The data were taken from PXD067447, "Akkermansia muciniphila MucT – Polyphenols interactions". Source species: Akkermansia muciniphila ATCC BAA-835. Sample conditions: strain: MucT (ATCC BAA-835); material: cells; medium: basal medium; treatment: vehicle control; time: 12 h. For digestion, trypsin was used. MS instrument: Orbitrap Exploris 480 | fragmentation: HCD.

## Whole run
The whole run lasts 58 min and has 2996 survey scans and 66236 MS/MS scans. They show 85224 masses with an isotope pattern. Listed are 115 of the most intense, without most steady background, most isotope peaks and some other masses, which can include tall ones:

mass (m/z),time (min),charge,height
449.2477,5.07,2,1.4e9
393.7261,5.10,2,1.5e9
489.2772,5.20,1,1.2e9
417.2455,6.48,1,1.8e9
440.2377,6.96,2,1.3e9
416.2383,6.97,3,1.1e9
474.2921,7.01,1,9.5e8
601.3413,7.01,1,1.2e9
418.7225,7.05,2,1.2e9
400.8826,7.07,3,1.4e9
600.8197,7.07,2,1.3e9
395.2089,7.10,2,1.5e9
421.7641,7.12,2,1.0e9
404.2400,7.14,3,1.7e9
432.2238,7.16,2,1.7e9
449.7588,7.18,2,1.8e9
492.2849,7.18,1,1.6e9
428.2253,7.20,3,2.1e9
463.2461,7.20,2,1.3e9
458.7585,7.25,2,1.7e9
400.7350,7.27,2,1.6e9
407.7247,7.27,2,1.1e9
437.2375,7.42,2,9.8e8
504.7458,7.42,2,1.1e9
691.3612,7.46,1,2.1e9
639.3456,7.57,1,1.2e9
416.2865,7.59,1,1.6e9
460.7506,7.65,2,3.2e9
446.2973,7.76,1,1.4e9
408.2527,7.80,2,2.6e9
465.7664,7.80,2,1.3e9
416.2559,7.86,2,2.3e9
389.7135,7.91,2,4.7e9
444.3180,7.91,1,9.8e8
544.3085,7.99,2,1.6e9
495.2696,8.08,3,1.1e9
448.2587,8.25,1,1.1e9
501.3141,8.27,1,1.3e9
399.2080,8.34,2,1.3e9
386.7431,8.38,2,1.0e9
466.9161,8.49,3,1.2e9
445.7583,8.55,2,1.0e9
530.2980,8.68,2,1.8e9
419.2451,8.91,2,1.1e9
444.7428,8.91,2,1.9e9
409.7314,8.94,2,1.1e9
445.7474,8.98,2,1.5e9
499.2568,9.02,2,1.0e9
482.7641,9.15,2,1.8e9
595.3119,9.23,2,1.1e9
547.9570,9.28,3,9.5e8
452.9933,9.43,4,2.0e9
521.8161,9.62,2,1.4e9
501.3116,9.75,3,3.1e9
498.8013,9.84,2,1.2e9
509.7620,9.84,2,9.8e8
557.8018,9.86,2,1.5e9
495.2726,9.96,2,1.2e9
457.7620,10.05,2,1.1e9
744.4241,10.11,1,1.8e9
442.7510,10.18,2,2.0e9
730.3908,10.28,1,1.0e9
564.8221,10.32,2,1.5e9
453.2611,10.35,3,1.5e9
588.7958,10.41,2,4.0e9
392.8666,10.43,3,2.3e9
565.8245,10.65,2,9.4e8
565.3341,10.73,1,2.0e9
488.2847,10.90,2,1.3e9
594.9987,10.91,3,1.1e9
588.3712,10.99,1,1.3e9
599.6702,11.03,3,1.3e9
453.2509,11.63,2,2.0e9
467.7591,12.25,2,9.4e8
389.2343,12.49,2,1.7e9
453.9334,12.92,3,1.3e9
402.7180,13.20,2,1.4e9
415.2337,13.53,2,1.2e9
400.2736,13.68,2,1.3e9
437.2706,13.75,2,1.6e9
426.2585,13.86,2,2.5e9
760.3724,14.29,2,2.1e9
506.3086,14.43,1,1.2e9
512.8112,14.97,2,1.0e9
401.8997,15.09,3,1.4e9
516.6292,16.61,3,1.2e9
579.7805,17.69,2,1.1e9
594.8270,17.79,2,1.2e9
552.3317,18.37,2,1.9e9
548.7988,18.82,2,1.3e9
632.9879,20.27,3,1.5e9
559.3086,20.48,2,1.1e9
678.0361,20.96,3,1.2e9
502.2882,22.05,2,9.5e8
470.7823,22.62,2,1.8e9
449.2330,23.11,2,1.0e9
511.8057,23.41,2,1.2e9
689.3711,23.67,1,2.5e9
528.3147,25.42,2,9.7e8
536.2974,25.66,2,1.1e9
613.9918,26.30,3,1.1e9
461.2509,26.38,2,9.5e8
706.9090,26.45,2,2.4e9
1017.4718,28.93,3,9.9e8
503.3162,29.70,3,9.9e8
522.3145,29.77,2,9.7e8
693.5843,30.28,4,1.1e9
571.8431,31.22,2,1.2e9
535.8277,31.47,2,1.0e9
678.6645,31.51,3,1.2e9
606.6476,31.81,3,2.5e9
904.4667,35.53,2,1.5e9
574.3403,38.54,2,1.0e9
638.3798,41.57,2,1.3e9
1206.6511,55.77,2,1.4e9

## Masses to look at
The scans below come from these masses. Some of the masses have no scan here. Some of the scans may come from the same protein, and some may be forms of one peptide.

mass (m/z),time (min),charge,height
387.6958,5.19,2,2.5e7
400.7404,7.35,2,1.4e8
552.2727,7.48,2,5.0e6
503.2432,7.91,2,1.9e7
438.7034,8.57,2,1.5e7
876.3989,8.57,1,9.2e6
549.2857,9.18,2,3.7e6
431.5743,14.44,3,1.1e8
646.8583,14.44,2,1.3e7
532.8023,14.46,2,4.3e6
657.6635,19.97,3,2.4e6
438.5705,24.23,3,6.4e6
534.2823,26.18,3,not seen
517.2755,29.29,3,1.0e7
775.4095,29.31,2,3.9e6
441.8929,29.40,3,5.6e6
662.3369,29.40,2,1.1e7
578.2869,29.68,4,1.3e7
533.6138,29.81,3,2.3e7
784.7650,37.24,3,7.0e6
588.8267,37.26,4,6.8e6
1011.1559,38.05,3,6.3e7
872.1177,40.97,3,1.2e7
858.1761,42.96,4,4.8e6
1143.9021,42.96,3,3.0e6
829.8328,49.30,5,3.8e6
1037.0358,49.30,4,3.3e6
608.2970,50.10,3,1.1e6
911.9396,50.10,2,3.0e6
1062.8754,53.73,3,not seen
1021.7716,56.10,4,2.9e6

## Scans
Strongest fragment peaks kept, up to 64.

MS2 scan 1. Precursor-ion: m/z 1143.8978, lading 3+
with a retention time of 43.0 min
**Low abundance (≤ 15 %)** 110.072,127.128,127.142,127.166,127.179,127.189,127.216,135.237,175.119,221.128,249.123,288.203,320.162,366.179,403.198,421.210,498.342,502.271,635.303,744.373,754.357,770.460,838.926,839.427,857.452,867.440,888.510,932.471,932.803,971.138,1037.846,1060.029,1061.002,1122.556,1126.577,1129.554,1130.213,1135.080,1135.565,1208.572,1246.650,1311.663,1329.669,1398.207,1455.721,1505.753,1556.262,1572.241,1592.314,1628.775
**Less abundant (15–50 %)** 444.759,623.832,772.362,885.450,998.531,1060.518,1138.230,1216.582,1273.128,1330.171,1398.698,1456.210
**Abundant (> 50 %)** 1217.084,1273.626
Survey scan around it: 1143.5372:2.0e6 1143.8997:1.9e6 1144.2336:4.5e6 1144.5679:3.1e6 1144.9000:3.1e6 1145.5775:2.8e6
ID: TFATVDHIIPTDNQAEPFADATADAMIRELR - very strong, 99%
Protein: 3-isopropylmalate dehydratase large subunit (leuC, B2UPW8)
Fragment assignments: 1217.084 = y22^2+i, 1216.582 = y22^2, 998.531 = b9, 885.450 = b8, 444.759 = y7^2, 1138.230 = precursor-NH3^3, 623.832 = y11^2, 1273.128 = y23^2, 772.362 = b7, 839.427 = y15^2+i, 838.926 = y15^2, 1060.029 = y19^2, 288.203 = y2, 249.123 = b2, 888.510 = y7, 1329.669 = y24^2, 857.452 = a8, 175.119 = y1, 744.373 = a7, 320.162 = b3, 1246.650 = y11, 403.198 = b4-H2O, 221.128 = a2, 1398.207 = y25^2, 421.210 = b4, 502.271 = y8^2, 754.357 = b7-H2O, 635.303 = b6, 1455.721 = y26^2, 366.179 = internal-DHI, 867.440 = b8-H2O, 1311.663 = b12, 110.072 = imm. H

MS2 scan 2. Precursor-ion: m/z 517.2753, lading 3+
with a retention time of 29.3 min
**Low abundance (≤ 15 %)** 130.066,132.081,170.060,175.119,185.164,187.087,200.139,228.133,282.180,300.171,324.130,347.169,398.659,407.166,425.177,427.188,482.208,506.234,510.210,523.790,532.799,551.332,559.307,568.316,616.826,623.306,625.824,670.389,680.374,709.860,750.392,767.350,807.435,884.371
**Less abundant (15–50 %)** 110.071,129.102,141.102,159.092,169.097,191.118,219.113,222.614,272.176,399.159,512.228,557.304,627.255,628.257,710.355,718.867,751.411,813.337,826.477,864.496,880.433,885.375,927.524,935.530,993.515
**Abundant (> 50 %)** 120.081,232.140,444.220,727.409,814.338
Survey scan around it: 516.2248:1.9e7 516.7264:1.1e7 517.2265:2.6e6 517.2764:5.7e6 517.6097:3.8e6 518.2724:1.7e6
ID: IWDAHTVGILPDGR - very strong, 99%
Protein: 3-isopropylmalate dehydratase large subunit (leuC, B2UPW8)
Fragment assignments: 444.220 = y4, 232.140 = y2, 727.409 = y7, 159.092 = imm. W, 880.433 = b8, 927.524 = y9, 557.304 = y5, 826.477 = y8, 718.867 = y13^2, 110.071 = imm. H, 993.515 = b9, 222.614 = y4^2, 710.355 = y13-NH3^2, 272.176 = a2, 709.860 = y13-H2O^2, 625.824 = y12^2, 616.826 = y12-H2O^2, 523.790 = y10-H2O^2, 532.799 = y10^2, 175.119 = y1, 324.130 = internal-DAH, 425.177 = internal-DAHT, 559.307 = y11-H2O^2, 347.169 = y3, 427.188 = y4-NH3, 670.389 = y6, 568.316 = y11^2, 300.171 = b2, 510.210 = internal-WDAH

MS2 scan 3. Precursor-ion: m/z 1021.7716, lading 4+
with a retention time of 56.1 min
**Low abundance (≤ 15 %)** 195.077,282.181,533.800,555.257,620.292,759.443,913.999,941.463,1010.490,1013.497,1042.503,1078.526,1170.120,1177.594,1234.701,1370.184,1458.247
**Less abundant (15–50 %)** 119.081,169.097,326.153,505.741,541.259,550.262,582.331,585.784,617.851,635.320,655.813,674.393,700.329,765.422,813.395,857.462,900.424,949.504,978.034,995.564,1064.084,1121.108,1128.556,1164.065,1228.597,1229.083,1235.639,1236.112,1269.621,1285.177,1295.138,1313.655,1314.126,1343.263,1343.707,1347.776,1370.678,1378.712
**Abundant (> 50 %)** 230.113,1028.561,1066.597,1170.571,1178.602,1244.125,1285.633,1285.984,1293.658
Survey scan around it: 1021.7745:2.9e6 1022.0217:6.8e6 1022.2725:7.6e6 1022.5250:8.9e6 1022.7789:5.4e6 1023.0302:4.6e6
ID: TQPPMPNYIQSAAVVMDNATGALLAVVGGRDAEESKLNR - strong, 90%
Protein: peptidoglycan glycosyltransferase (Amuc_0177, B2ULX7)
Fragment assignments: 1244.125 = y24^2, 1178.602 = y23^2, 1293.658 = y25^2, 230.113 = b2, 1028.561 = y20^2, 1285.633 = y37^3, 1170.571 = b10, 978.034 = y19^2, 1313.655 = y12-H2O, 1121.108 = y22^2, 1064.084 = y21^2, 1235.639 = y24-NH3^2, 1370.678 = y27-NH3^2+i, 1285.177 = y25-NH3^2, 1378.712 = y27^2, 326.153 = internal-PPM, 857.462 = y16^2, 555.257 = b5, 1170.120 = y23-NH3^2, 1370.184 = y27-NH3^2, 913.999 = y17^2, 1042.503 = b9
Likely also present: AVDNIRNVIAPALIGLEATEQTTADALMNSLDGTFNKAK (4+), giving 765.422 = y7, 995.564 = b9, 1066.597 = b10, 1347.776 = b13

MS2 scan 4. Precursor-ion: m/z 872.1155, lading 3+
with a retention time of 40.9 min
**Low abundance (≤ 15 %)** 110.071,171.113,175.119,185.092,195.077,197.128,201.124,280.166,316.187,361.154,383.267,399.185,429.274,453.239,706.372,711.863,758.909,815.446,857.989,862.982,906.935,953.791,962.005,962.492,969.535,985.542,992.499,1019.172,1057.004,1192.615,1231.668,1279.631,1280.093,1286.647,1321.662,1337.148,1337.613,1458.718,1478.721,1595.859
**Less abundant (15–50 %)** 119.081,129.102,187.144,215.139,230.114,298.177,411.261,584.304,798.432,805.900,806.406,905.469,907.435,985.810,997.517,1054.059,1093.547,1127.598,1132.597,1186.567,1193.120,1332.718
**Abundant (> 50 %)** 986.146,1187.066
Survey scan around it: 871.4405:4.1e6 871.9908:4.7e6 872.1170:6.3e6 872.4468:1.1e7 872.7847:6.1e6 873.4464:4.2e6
ID: TQMFIATHLLHEVTSPQAFGMVR - very strong, 99%
Protein: 3-isopropylmalate dehydratase large subunit (leuC, B2UPW8)
Fragment assignments: 230.114 = b2, 1193.120 = y21^2, 1127.598 = y20^2, 905.469 = y8, 1093.547 = y10, 1054.059 = y19^2, 997.517 = y18^2, 361.154 = b3, 1192.615 = y11, 175.119 = y1, 992.499 = y9, 711.863 = b12^2, 1321.662 = y12, 1458.718 = y13, 110.071 = imm. H, 962.005 = y17^2, 453.239 = y8^2

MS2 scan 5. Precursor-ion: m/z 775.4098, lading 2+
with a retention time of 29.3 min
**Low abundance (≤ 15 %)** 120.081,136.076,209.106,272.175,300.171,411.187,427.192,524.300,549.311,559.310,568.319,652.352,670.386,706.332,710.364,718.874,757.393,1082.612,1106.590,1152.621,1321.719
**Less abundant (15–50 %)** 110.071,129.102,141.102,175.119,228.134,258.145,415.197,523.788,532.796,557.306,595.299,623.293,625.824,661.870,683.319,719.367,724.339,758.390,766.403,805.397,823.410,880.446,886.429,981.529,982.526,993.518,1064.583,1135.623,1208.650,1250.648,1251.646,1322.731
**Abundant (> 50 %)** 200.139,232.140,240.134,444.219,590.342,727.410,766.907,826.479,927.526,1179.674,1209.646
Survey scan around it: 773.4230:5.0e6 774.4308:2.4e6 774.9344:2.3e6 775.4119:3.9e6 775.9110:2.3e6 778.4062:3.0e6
Same neutral mass as scan 2, in a different charge state and at about the same time. Recurring here: that scan's y6, y7, y8, y9, y10^2, y11^2, y12^2 and y13^2.
ID: IWDAHTVGILPDGR - very strong, 99%
Protein: 3-isopropylmalate dehydratase large subunit (leuC, B2UPW8)
Fragment assignments: 927.526 = y9, 727.410 = y7, 232.140 = y2, 826.479 = y8, 240.134 = internal-TVG-H2O, 444.219 = y4, 766.907 = precursor-H2O^2+i, 110.071 = imm. H, 1064.583 = y10, 766.403 = precursor-H2O^2, 415.197 = b3, 557.306 = y5, 724.339 = b6, 1251.646 = y12+i, 1250.648 = y12, 595.299 = a5, 623.293 = b5, 258.145 = internal-TVG, 523.788 = y10-H2O^2, 175.119 = y1, 532.796 = y10^2, 625.824 = y12^2, 993.518 = b9, 805.397 = b7-H2O, 1135.623 = y11, 823.410 = b7, 559.310 = y11-H2O^2, 706.332 = b6-H2O, 272.175 = a2, 568.319 = y11^2, 718.874 = y13^2, 1106.590 = b10, 670.386 = y6, 300.171 = b2, 427.192 = y4-NH3

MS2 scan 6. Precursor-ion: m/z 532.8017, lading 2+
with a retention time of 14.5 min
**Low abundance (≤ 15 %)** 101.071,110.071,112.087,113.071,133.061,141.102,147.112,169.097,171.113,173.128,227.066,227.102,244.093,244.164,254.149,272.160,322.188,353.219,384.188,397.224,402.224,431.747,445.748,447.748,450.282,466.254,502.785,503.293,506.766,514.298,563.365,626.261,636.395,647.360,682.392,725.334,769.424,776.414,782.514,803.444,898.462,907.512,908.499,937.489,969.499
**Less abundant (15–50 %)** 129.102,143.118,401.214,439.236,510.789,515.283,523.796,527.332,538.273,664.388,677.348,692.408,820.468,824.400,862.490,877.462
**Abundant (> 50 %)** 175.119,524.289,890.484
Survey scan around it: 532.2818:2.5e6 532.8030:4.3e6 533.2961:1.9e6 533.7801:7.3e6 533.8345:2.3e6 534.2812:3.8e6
ID: GLTVRHPER - very strong, 98%
Protein: 3-isopropylmalate dehydratase large subunit (leuC, B2UPW8)
Fragment assignments: 175.119 = y1, 524.289 = precursor-NH3^2, 890.484 = b8, 538.273 = y4, 664.388 = b6, 401.214 = y3, 143.118 = a2, 527.332 = b5, 877.462 = y7-NH3, 523.796 = precursor-H2O^2, 862.490 = a8, 677.348 = y5-NH3, 439.236 = y7-NH3^2, 776.414 = y6-NH3, 384.188 = y3-NH3, 272.160 = b3, 171.113 = b2, 447.748 = y7^2, 445.748 = b8^2, 636.395 = a6, 254.149 = b3-H2O, 112.087 = imm. R-NH3, 647.360 = b6-NH3, 110.071 = imm. H, 244.164 = a3, 353.219 = b4-H2O, 397.224 = y6^2, 227.102 = internal-PE

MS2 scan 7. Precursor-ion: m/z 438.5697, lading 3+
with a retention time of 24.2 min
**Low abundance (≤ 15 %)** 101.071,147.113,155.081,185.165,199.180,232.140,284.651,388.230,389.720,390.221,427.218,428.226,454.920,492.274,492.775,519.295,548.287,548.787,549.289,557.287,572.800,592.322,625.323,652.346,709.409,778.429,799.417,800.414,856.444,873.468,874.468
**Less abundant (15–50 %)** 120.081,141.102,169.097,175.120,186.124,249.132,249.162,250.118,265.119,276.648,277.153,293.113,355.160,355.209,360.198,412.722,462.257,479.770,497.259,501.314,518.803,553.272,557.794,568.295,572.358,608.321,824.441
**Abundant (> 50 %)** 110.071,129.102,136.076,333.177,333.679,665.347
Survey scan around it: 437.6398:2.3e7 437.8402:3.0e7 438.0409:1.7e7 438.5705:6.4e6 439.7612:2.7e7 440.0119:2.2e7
ID: NYIVDHALNVR - very strong, 99%
Protein: DNA gyrase subunit B (gyrB, B2URM5)
Fragment assignments: 110.071 = imm. H, 136.076 = imm. Y, 462.257 = y8^2, 412.722 = y7^2, 250.118 = a2, 355.209 = y6^2, 572.358 = y5, 518.803 = y9^2, 824.441 = y7, 501.314 = y4, 175.120 = y1, 709.409 = y6, 388.230 = y3
Likely also present: QAVRDVFGKEYLLPAHQGR (5+), giving 232.140 = y2, 360.198 = y3, 497.259 = y4, 568.295 = y5, 665.347 = y6, 778.429 = y7

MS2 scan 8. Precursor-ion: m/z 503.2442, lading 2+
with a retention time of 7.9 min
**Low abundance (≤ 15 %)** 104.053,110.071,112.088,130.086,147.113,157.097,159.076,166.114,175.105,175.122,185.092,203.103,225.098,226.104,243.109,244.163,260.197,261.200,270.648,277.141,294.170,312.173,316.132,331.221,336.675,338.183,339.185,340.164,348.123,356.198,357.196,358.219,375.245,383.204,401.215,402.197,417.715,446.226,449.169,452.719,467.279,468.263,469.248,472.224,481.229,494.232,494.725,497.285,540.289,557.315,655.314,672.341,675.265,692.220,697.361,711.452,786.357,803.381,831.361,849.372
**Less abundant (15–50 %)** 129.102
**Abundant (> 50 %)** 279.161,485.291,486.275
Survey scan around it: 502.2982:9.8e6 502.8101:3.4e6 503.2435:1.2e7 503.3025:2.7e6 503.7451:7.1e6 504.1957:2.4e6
ID: TTMDPERR - very strong, 99%
Protein: DNA gyrase subunit B (gyrB, B2URM5)
Fragment assignments: 279.161 = y4^2, 557.315 = y4, 540.289 = y4-NH3, 203.103 = b2, 331.221 = y2, 786.357 = y6-NH3, 452.719 = y7^2, 655.314 = y5-NH3, 449.169 = b4, 803.381 = y6, 831.361 = b7, 402.197 = y6^2, 104.053 = imm. M, 270.648 = y4-NH3^2, 112.088 = imm. R-NH3, 675.265 = b6, 185.092 = b2-H2O, 672.341 = y5, 316.132 = b3-H2O, 175.105 = a2, 383.204 = internal-PER, 494.725 = precursor-NH3^2, 348.123 = internal-TMD, 336.675 = y5^2

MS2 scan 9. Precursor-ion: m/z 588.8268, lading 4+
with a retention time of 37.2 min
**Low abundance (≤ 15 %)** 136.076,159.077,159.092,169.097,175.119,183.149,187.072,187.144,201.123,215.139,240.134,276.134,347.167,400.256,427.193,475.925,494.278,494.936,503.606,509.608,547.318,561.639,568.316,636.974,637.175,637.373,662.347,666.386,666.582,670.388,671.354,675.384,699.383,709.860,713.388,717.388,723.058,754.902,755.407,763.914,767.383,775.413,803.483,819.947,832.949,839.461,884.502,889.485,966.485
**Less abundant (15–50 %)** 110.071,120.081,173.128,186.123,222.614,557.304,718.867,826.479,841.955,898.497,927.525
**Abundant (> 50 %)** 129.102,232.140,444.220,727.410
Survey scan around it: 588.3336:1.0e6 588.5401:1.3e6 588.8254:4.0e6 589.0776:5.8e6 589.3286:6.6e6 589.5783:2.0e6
Compared with scan 5, the neutral mass is about 802.47 Da heavier. Shared peaks include scan 5's y4, y5, y6, y7, y8, y9, y11^2 and y13^2.
ID: GKTLFQKIWDAHTVGILPDGR - very strong, 99%
Protein: 3-isopropylmalate dehydratase large subunit (leuC, B2UPW8)
Fragment assignments: 444.220 = y4, 727.410 = y7, 232.140 = y2, 841.955 = b15^2, 186.123 = b2, 826.479 = y8, 557.304 = y5, 173.128 = internal-TV-CO, 222.614 = y4^2, 120.081 = imm. F, 110.071 = imm. H, 927.525 = y9, 898.497 = b16^2, 718.867 = y13^2, 561.639 = b15^3, 775.413 = y14^2, 509.608 = b13^3, 723.058 = y19^3, 832.949 = b15-H2O^2, 187.144 = internal-TL-CO, 839.461 = y15^2, 215.139 = internal-TL, 347.167 = y3, 713.388 = b12^2, 201.123 = internal-TV, 670.388 = y6, 763.914 = b13^2, 803.483 = b7, 755.407 = b13-H2O^2+i, 709.860 = y13-H2O^2, 276.134 = internal-FQ, 159.077 = internal-DA-CO, 889.485 = b16-H2O^2, 568.316 = y11^2, 754.902 = b13-H2O^2, 475.925 = b12^3, 169.097 = b2-NH3, 400.256 = b4, 427.193 = y4-NH3, 175.119 = y1, 675.384 = b6, 159.092 = imm. W, 187.072 = internal-DA

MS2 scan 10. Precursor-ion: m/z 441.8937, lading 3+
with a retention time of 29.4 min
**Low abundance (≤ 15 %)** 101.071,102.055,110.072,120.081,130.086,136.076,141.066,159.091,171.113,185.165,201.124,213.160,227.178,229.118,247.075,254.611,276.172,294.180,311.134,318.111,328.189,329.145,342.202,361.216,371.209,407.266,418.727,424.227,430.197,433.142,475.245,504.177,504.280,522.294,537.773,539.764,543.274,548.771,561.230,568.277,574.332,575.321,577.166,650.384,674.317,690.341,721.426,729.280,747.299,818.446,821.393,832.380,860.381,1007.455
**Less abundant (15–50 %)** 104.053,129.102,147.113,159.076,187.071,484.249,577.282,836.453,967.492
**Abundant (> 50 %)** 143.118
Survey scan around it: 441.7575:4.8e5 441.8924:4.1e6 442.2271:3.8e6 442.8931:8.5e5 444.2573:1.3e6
ID: GLGEMDAKDLFK - very strong, 99%
Protein: DNA gyrase subunit B (gyrB, B2URM5)
Fragment assignments: 143.118 = a2, 577.282 = y10^2, 836.453 = y7, 484.249 = y8^2, 967.492 = y8, 187.071 = internal-GE, 159.076 = internal-GE-CO, 104.053 = imm. M, 147.113 = y1, 129.102 = y1-H2O, 721.426 = y6, 171.113 = b2, 229.118 = internal-DL, 120.081 = imm. F, 522.294 = y4, 130.086 = y1-NH3, 294.180 = y2, 407.266 = y3, 650.384 = y5, 539.764 = y9-H2O^2, 418.727 = y7^2, 361.216 = y6^2, 548.771 = y9^2, 201.124 = internal-DL-CO, 247.075 = internal-MD, 102.055 = imm. E, 318.111 = internal-GEM, 568.277 = y10-H2O^2, 504.280 = y4-H2O, 433.142 = internal-GEMD, 818.446 = y7-H2O, 276.172 = y2-H2O, 475.245 = y8-H2O^2

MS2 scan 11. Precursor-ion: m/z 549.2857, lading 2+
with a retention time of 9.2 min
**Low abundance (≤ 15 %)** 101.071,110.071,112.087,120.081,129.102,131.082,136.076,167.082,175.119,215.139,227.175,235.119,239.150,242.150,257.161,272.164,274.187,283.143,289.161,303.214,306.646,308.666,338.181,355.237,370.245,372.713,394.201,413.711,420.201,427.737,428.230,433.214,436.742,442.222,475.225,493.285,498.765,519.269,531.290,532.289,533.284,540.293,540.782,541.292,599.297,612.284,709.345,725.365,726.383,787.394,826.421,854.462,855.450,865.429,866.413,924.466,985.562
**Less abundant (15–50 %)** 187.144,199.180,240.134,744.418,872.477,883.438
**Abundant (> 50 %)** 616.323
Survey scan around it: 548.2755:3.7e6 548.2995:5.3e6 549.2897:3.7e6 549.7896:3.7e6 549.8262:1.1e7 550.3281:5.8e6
ID: TIGTLHGENR - strong, 90%
Protein: peptidoglycan glycosyltransferase (Amuc_0177, B2ULX7)
Fragment assignments: 187.144 = a2, 883.438 = y8, 612.284 = y5, 475.225 = y4, 175.119 = y1, 442.222 = y8^2, 110.071 = imm. H, 306.646 = y5^2, 725.365 = y6, 215.139 = b2, 289.161 = y2, 498.765 = y9^2, 866.413 = y8-NH3, 826.421 = y7, 433.214 = y8-H2O^2, 272.164 = b3, 865.429 = y8-H2O, 413.711 = y7^2, 112.087 = imm. R-NH3

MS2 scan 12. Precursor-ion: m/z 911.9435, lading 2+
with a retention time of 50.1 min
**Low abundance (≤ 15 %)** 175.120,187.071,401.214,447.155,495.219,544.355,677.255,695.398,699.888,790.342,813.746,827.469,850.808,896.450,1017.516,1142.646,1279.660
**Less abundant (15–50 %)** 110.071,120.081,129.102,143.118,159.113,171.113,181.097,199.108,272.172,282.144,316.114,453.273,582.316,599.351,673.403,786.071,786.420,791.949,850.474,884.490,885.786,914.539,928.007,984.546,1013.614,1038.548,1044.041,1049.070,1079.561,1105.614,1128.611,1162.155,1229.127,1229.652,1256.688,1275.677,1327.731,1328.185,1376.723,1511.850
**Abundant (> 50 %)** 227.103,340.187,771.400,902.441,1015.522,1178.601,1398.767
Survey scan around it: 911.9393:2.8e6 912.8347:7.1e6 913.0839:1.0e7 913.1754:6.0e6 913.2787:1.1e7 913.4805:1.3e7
ID: ADEMFTILMGDVVEPR - very strong, 99%
Protein: DNA gyrase subunit B (gyrB, B2URM5)
Fragment assignments: 1015.522 = y9, 902.441 = y8, 771.400 = y7, 272.172 = y2, 1229.652 = y11, 316.114 = b3, 599.351 = y5, 1128.611 = y10, 1376.723 = y12, 120.081 = imm. F, 401.214 = y3, 187.071 = b2, 677.255 = b6-H2O, 790.342 = b7-H2O, 447.155 = b4, 175.120 = y1
Likely also present: SVPEILELSNAAIAANEVQIEKQLR (3+), giving 544.355 = y4, 673.403 = y5, 914.539 = y7, 1013.614 = y8, 1142.646 = y9, 1256.688 = y10, 1327.731 = y11, 1398.767 = y12, 1511.850 = y13

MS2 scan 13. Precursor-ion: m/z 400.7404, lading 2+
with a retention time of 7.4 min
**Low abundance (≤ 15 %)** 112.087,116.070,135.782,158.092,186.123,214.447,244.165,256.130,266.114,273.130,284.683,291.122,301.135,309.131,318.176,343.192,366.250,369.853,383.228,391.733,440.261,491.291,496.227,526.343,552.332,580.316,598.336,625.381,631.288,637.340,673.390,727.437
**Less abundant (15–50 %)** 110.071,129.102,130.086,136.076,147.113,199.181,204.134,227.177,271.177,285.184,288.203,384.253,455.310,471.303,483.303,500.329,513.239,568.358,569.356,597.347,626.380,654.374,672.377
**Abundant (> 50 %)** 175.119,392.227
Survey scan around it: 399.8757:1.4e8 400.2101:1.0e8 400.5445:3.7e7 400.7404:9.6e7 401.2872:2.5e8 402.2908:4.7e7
ID: RINVNGK - strong, 85%
Protein: 3-isopropylmalate dehydratase large subunit (leuC, B2UPW8)
Fragment assignments: 392.227 = precursor-NH3^2, 129.102 = y1-H2O, 204.134 = y2, 597.347 = b5, 483.303 = b4, 455.310 = a4, 654.374 = b6, 147.113 = y1, 130.086 = y1-NH3, 391.733 = precursor-H2O^2, 637.340 = b6-NH3, 580.316 = b5-NH3, 112.087 = imm. R-NH3, 186.123 = y2-H2O, 318.176 = y3
Likely also present: GNHYTGPARPK (3+), giving 244.165 = y2, 309.131 = b3, 471.303 = y4, 568.358 = y5, 625.381 = y6

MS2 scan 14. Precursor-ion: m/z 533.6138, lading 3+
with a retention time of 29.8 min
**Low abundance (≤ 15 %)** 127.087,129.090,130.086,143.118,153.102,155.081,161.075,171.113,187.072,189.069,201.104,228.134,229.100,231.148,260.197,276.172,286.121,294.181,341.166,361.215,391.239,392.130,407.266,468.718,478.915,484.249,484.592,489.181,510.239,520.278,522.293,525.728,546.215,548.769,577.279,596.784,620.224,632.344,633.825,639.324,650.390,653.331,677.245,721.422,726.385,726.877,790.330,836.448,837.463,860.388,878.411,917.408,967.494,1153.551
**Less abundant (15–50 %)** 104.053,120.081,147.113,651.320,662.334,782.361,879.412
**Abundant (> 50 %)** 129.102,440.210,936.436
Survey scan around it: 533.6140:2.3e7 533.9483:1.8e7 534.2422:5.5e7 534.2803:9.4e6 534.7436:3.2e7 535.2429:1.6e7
Relative to scan 10, the neutral mass is about 275.16 Da heavier. The peaks in common include scan 10's y5, y6, y6^2, y7, y8, y8^2, y9^2 and y10^2.
ID: FKGLGEMDAKDLFK - very strong, 99%
Protein: DNA gyrase subunit B (gyrB, B2URM5)
Fragment assignments: 129.102 = y1-H2O, 104.053 = imm. M, 662.334 = y12^2, 120.081 = imm. F, 147.113 = y1, 577.279 = y10^2, 361.215 = y6^2, 836.448 = y7, 130.086 = y1-NH3, 967.494 = y8, 1153.551 = y10, 726.385 = y13^2, 522.293 = y4, 721.422 = y6, 484.249 = y8^2, 407.266 = y3, 276.172 = b2, 294.181 = y2, 726.877 = b13^2, 484.592 = y13^3, 633.825 = y11^2, 650.390 = y5, 632.344 = b6, 653.331 = b12^2, 596.784 = b11^2, 878.411 = b8, 228.134 = internal-GLG, 860.388 = b8-H2O, 548.769 = y9^2
Likely also present: MGPMMEMIK (2+), giving 189.069 = b2, 260.197 = y2, 286.121 = b3, 391.239 = y3, 520.278 = y4, 651.320 = y5, 677.245 = b6, 782.361 = y6, 879.412 = y7, 936.436 = y8

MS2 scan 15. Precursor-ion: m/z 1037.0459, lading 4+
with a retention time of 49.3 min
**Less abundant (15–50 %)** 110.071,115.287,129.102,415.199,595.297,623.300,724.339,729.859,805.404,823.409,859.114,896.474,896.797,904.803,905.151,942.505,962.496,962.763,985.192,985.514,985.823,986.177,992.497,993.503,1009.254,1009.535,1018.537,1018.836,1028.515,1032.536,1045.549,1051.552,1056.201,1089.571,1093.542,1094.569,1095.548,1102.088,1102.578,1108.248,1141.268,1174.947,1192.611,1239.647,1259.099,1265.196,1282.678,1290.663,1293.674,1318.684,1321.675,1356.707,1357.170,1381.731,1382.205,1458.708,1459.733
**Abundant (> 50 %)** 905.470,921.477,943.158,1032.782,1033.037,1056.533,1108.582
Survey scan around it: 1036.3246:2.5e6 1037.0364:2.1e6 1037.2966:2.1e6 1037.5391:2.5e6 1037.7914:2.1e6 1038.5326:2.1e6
Compared with scan 4, the neutral mass is about 1530.83 Da heavier. Recurring here: that scan's y8, y9, y10, y11, y12 and y13.
ID: IWDAHTVGILPDGRTQMFIATHLLHEVTSPQAFGMVR - strong, 90%
Protein: 3-isopropylmalate dehydratase large subunit (leuC, B2UPW8)
Fragment assignments: 1033.037 = precursor-NH3^4+i, 1108.582 = y30^3+i, 1032.782 = precursor-NH3^4, 905.470 = y8, 943.158 = y25^3, 1093.542 = y10, 1108.248 = y30^3, 1321.675 = y12, 1174.947 = y32^3, 1192.611 = y11, 110.071 = imm. H, 729.859 = y13^2, 993.503 = b9, 1032.536 = precursor-H2O^4, 724.339 = b6, 1141.268 = y31^3, 623.300 = b5, 992.497 = y9, 985.192 = b26^3, 595.297 = a5, 1458.708 = y13, 1282.678 = y35^3, 823.409 = b7, 1318.684 = b12, 1051.552 = y28^3, 415.199 = b3, 805.404 = b7-H2O, 1045.549 = y19-NH3^2, 896.474 = b24^3

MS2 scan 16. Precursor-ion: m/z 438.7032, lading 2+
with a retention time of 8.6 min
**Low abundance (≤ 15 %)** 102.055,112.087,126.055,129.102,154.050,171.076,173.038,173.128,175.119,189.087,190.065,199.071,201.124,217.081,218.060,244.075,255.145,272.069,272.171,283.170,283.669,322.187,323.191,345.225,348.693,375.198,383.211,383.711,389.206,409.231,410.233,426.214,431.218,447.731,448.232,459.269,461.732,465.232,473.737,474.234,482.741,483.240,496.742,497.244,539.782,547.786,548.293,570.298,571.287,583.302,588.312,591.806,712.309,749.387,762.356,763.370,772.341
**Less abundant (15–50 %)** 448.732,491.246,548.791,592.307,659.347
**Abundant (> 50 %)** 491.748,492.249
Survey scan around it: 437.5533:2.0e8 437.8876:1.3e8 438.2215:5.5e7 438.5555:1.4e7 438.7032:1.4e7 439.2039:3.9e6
ID: NCAENGIR - strong, 90%
Protein: 3-isopropylmalate dehydratase large subunit (leuC, B2UPW8)
Fragment assignments: 659.347 = y6, 459.269 = y4, 588.312 = y5, 175.119 = y1, 190.065 = a2, 762.356 = y7, 102.055 = imm. E, 218.060 = b2, 345.225 = y3, 570.298 = y5-H2O, 272.069 = b3-NH3, 571.287 = y5-NH3, 112.087 = imm. R-NH3

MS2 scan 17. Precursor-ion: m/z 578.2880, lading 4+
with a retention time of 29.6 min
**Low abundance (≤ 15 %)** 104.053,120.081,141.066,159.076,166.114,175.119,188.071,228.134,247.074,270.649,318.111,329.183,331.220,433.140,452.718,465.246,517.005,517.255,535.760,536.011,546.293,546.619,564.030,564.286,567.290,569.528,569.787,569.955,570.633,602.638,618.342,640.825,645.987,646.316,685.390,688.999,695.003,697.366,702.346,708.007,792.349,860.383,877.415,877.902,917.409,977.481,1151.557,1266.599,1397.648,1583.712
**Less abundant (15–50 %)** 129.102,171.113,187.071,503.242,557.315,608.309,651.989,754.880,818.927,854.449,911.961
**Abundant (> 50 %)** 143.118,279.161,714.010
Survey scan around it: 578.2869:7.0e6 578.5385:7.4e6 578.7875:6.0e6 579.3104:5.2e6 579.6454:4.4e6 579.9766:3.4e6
Relative to scan 10, the neutral mass is about 986.46 Da heavier. Recurring here: scan 10's b2. Moved by the same mass, divided by the ion's charge: scan 10's y6^2 to 854.449 (y14^2 here), y7^2 to 911.961 (y15^2 here), y8^2 to 977.481 (y16^2 here).
ID: GLGEMDAKDLFKTTMDPERR - very strong, 99%
Protein: DNA gyrase subunit B (gyrB, B2URM5)
Fragment assignments: 143.118 = a2, 279.161 = y4^2, 714.010 = y18^3, 651.989 = y16^3, 171.113 = b2, 754.880 = y12^2, 911.961 = y15^2, 608.309 = y15^3, 557.315 = y4, 818.927 = y13^2, 854.449 = y14^2, 503.242 = y8^2, 187.071 = internal-GE, 977.481 = y16^2, 697.366 = y11^2, 166.114 = y2^2, 104.053 = imm. M, 567.290 = y9^2, 159.076 = internal-GE-CO, 640.825 = y10^2, 695.003 = y17^3, 175.119 = y1, 228.134 = b3, 536.011 = y18^4+i, 535.760 = y18^4, 331.220 = y2, 120.081 = imm. F, 546.293 = y13^3, 247.074 = internal-MD, 564.286 = y19^4+i, 452.718 = y7^2, 877.415 = b16^2, 270.649 = y4-NH3^2, 917.409 = b9, 465.246 = y11^3, 318.111 = internal-GEM, 564.030 = y19^4, 433.140 = internal-GEMD

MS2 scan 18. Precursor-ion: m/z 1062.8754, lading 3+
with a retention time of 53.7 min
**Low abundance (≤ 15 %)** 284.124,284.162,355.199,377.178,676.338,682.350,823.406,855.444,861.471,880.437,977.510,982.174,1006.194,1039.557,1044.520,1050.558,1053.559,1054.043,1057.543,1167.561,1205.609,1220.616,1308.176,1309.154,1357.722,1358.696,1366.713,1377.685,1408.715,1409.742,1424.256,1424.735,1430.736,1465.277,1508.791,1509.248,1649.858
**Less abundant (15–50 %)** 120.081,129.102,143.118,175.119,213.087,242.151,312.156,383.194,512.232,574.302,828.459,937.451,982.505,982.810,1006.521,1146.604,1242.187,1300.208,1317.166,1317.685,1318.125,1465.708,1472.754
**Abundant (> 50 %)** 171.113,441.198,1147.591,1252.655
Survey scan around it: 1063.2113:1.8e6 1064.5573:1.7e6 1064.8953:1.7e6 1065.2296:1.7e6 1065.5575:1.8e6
ID: no peptide assigned

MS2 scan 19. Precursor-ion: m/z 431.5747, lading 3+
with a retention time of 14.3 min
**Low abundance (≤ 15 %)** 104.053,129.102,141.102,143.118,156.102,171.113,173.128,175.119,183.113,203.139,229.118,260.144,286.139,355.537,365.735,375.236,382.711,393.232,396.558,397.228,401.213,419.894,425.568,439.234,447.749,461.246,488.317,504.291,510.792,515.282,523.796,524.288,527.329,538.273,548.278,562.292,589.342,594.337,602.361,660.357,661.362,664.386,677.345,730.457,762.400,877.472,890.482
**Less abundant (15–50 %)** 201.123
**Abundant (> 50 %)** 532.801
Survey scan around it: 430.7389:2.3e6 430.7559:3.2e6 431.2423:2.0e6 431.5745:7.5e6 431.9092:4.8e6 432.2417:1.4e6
Relative to scan 6, the neutral mass is about 228.11 Da heavier. The two peak together, so the shorter may have broken off the longer in the ion source. The peaks in common include that scan's y1, y3, y4, y6^2 and y7^2.
ID: DLGLTVRHPER - very strong, 99%
Protein: 3-isopropylmalate dehydratase large subunit (leuC, B2UPW8)
Fragment assignments: 532.801 = y9^2, 201.123 = a2, 447.749 = y7^2, 229.118 = b2, 504.291 = y8^2, 175.119 = y1, 524.288 = y9-NH3^2, 401.213 = y3, 286.139 = b3, 393.232 = y10^3, 538.273 = y4, 397.228 = y6^2, 523.796 = y9-H2O^2, 439.234 = y7-NH3^2, 589.342 = y10^2, 425.568 = precursor-H2O^3, 143.118 = internal-LG-CO, 171.113 = internal-LG, 355.537 = y9^3, 677.345 = y5-NH3

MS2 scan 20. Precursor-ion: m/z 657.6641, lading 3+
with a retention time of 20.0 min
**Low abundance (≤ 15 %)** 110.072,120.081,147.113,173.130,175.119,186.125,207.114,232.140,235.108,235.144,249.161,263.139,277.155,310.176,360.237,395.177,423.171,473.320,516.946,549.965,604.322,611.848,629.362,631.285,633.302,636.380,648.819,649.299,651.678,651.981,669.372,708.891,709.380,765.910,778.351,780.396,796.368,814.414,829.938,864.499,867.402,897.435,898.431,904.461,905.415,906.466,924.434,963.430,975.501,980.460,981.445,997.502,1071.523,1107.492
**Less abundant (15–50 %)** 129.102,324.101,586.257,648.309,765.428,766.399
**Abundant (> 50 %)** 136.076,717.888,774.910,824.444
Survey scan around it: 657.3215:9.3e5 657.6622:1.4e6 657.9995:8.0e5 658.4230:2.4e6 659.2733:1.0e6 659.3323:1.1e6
ID: CGYVNPDRTTVEYIKGR - very strong, 99%
Protein: 3-isopropylmalate dehydratase large subunit (leuC, B2UPW8)
Fragment assignments: 774.910 = y13^2, 717.888 = y12^2, 136.076 = imm. Y, 824.444 = y14^2, 324.101 = b3, 766.399 = y13-NH3^2, 765.428 = y6, 611.848 = y10^2, 636.380 = y5, 175.119 = y1, 360.237 = y3, 473.320 = y4, 235.144 = internal-YV-CO, 864.499 = y7, 423.171 = b4, 709.380 = y12-NH3^2, 249.161 = internal-YI-CO, 708.891 = y12-H2O^2, 765.910 = y13-H2O^2, 651.981 = precursor-NH3^3, 549.965 = y14^3, 395.177 = a4, 604.322 = y15^3, 277.155 = internal-YI, 232.140 = y2, 1107.492 = b10, 669.372 = y11^2, 263.139 = internal-YV, 186.125 = internal-KG

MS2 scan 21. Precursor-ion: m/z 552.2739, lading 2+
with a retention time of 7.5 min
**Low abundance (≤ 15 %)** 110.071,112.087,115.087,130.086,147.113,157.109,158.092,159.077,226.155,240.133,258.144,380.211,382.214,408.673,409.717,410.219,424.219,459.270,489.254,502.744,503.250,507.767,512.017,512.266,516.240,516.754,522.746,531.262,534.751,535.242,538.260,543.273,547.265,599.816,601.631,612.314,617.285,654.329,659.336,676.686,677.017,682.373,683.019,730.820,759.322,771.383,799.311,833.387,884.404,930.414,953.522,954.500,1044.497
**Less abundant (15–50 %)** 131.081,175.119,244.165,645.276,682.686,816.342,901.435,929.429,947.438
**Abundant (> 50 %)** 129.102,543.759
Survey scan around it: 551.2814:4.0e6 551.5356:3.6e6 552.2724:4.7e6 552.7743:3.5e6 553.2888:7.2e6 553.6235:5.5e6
Against scan 16, this peptide measures about 227.14 Da heavier. Shared peaks include scan 16's y1, y4 and y6.
ID: RNC(pam)AENGIR - strong, 90%
Protein: 3-isopropylmalate dehydratase large subunit (leuC, B2UPW8)
Fragment assignments: 543.759 = precursor-NH3^2, 175.119 = y1, 816.342 = b7, 645.276 = b5, 947.438 = y8, 901.435 = a8, 929.429 = b8, 459.270 = y4, 543.273 = precursor-H2O^2, 930.414 = y8-NH3, 833.387 = y7, 759.322 = b6, 408.673 = b7^2, 157.109 = y1-H2O, 112.087 = imm. R-NH3, 158.092 = y1-NH3, 659.336 = y6, 799.311 = b7-NH3, 516.240 = b4, 617.285 = a5

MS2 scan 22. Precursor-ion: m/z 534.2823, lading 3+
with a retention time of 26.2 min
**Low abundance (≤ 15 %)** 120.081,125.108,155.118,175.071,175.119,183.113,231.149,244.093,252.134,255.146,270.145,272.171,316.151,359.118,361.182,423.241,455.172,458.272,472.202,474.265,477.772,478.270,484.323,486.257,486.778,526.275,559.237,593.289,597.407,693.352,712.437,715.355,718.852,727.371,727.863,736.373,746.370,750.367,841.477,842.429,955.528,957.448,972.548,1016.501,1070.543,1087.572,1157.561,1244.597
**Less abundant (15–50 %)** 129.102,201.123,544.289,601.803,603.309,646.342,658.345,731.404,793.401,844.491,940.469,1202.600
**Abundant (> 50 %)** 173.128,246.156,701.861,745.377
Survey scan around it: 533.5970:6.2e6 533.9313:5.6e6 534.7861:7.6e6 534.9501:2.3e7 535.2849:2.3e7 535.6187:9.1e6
ID: not identified
Some peaks fit a peptide that may have been co-isolated: LNEDIVIPR (2+), giving 175.119 = y1, 272.171 = y2, 472.202 = b4, 484.323 = y4, 597.407 = y5, 712.437 = y6, 841.477 = y7

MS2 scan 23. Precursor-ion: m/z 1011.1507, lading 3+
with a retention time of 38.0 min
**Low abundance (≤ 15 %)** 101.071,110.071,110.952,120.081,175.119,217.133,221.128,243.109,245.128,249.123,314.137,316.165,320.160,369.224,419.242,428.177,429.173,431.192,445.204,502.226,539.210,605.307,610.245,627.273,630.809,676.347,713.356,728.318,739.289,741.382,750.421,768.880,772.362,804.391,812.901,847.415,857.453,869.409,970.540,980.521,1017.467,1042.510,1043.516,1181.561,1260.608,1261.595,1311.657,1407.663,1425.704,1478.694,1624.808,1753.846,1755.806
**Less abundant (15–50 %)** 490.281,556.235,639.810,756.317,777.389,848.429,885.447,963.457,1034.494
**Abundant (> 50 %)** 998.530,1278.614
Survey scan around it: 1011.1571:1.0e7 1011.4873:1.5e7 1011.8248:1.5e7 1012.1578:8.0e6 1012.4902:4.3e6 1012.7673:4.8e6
Relative to scan 1, the neutral mass is about 398.24 Da lighter. The peaks in common include scan 1's b2, b3, b7, b8, b9, b12 and y1. Shifted by that mass, divided by the ion's charge: scan 1's y7 to 490.281 (y4 here), y11 to 848.429 (y8 here), y15^2 to 639.810 (y12^2 here), y22^2 to 1017.467 (y19^2 here).
ID: TFATVDHIIPTDNQAEPFADATADAMIR - very strong, 99%
Protein: 3-isopropylmalate dehydratase large subunit (leuC, B2UPW8)
Fragment assignments: 1278.614 = y12, 998.530 = b9, 639.810 = y12^2, 1034.494 = y10, 885.447 = b8, 777.389 = y7, 963.457 = y9, 848.429 = y8, 556.235 = internal-PTDNQ, 490.281 = y4, 217.133 = internal-PF-CO, 1407.663 = y13, 1181.561 = y11, 676.347 = y6, 772.362 = b7, 245.128 = internal-PF, 812.901 = b15^2, 1753.846 = b16, 627.273 = internal-PTDNQA, 221.128 = a2, 428.177 = internal-PTDN, 431.192 = internal-PFAD, 1478.694 = y14, 605.307 = y5, 1017.467 = y19^2, 980.521 = b9-H2O, 1311.657 = b12, 120.081 = imm. F, 316.165 = internal-PFA, 249.123 = b2, 804.391 = b15-NH3^2, 175.119 = y1, 314.137 = internal-PTD, 1425.704 = b13, 857.453 = a8, 1624.808 = b15, 502.226 = internal-PFADA, 429.173 = internal-DNQA, 419.242 = y3, 101.071 = imm. Q, 1260.608 = y12-H2O, 243.109 = internal-NQ, 630.809 = y12-H2O^2, 970.540 = a9, 320.160 = b3, 110.071 = imm. H, 713.356 = b13^2, 1261.595 = y12-NH3

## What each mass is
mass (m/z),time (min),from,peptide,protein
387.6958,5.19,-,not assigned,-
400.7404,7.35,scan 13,RINVNGK,leuC
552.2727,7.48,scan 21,RNC(pam)AENGIR,leuC
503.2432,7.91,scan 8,TTMDPERR,gyrB
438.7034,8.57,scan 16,NCAENGIR,leuC
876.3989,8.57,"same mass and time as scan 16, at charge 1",NCAENGIR,leuC
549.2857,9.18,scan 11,TIGTLHGENR,peptidoglycan glycosyltransferase (B2ULX7)
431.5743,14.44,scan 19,DLGLTVRHPER,leuC
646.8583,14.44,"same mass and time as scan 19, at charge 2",DLGLTVRHPER,leuC
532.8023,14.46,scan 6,GLTVRHPER,leuC
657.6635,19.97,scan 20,CGYVNPDRTTVEYIKGR,leuC
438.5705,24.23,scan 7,NYIVDHALNVR,gyrB
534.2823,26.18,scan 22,not assigned,-
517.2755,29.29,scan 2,IWDAHTVGILPDGR,leuC
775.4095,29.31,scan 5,IWDAHTVGILPDGR,leuC
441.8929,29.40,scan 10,GLGEMDAKDLFK,gyrB
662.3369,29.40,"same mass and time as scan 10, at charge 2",GLGEMDAKDLFK,gyrB
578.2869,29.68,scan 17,GLGEMDAKDLFKTTMDPERR,gyrB
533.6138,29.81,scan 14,FKGLGEMDAKDLFK,gyrB
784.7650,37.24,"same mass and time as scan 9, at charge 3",GKTLFQKIWDAHTVGILPDGR,leuC
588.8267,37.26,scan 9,GKTLFQKIWDAHTVGILPDGR,leuC
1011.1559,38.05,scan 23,TFATVDHIIPTDNQAEPFADATADAMIR,leuC
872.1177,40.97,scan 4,TQMFIATHLLHEVTSPQAFGMVR,leuC
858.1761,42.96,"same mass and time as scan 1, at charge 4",TFATVDHIIPTDNQAEPFADATADAMIRELR,leuC
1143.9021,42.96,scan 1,TFATVDHIIPTDNQAEPFADATADAMIRELR,leuC
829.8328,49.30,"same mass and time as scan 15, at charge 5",IWDAHTVGILPDGRTQMFIATHLLHEVTSPQAFGMVR,leuC
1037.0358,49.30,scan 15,IWDAHTVGILPDGRTQMFIATHLLHEVTSPQAFGMVR,leuC
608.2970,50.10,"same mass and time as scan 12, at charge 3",ADEMFTILMGDVVEPR,gyrB
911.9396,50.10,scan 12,ADEMFTILMGDVVEPR,gyrB
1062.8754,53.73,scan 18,not assigned,-
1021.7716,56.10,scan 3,TQPPMPNYIQSAAVVMDNATGALLAVVGGRDAEESKLNR,peptidoglycan glycosyltransferase (B2ULX7)

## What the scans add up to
- Scans 1, 2, 4, 5, 6, 9, 13, 15, 16, 19, 20, 21 and 23: 12 peptides of 3-isopropylmalate dehydratase large subunit (leuC, B2UPW8). These scans cover residues 2-96, 167-173 and 230-246 of its 470 residues.
- Scans 3 and 11: 2 peptides of peptidoglycan glycosyltransferase (Amuc_0177, B2ULX7). These scans cover residues 194-203 and 497-535 of its 886 residues.
- Scans 7, 8, 10, 12, 14 and 17: 6 peptides of DNA gyrase subunit B (gyrB, B2URM5). These scans cover residues 785-806, 821-836 and 838-848 of its 852 residues.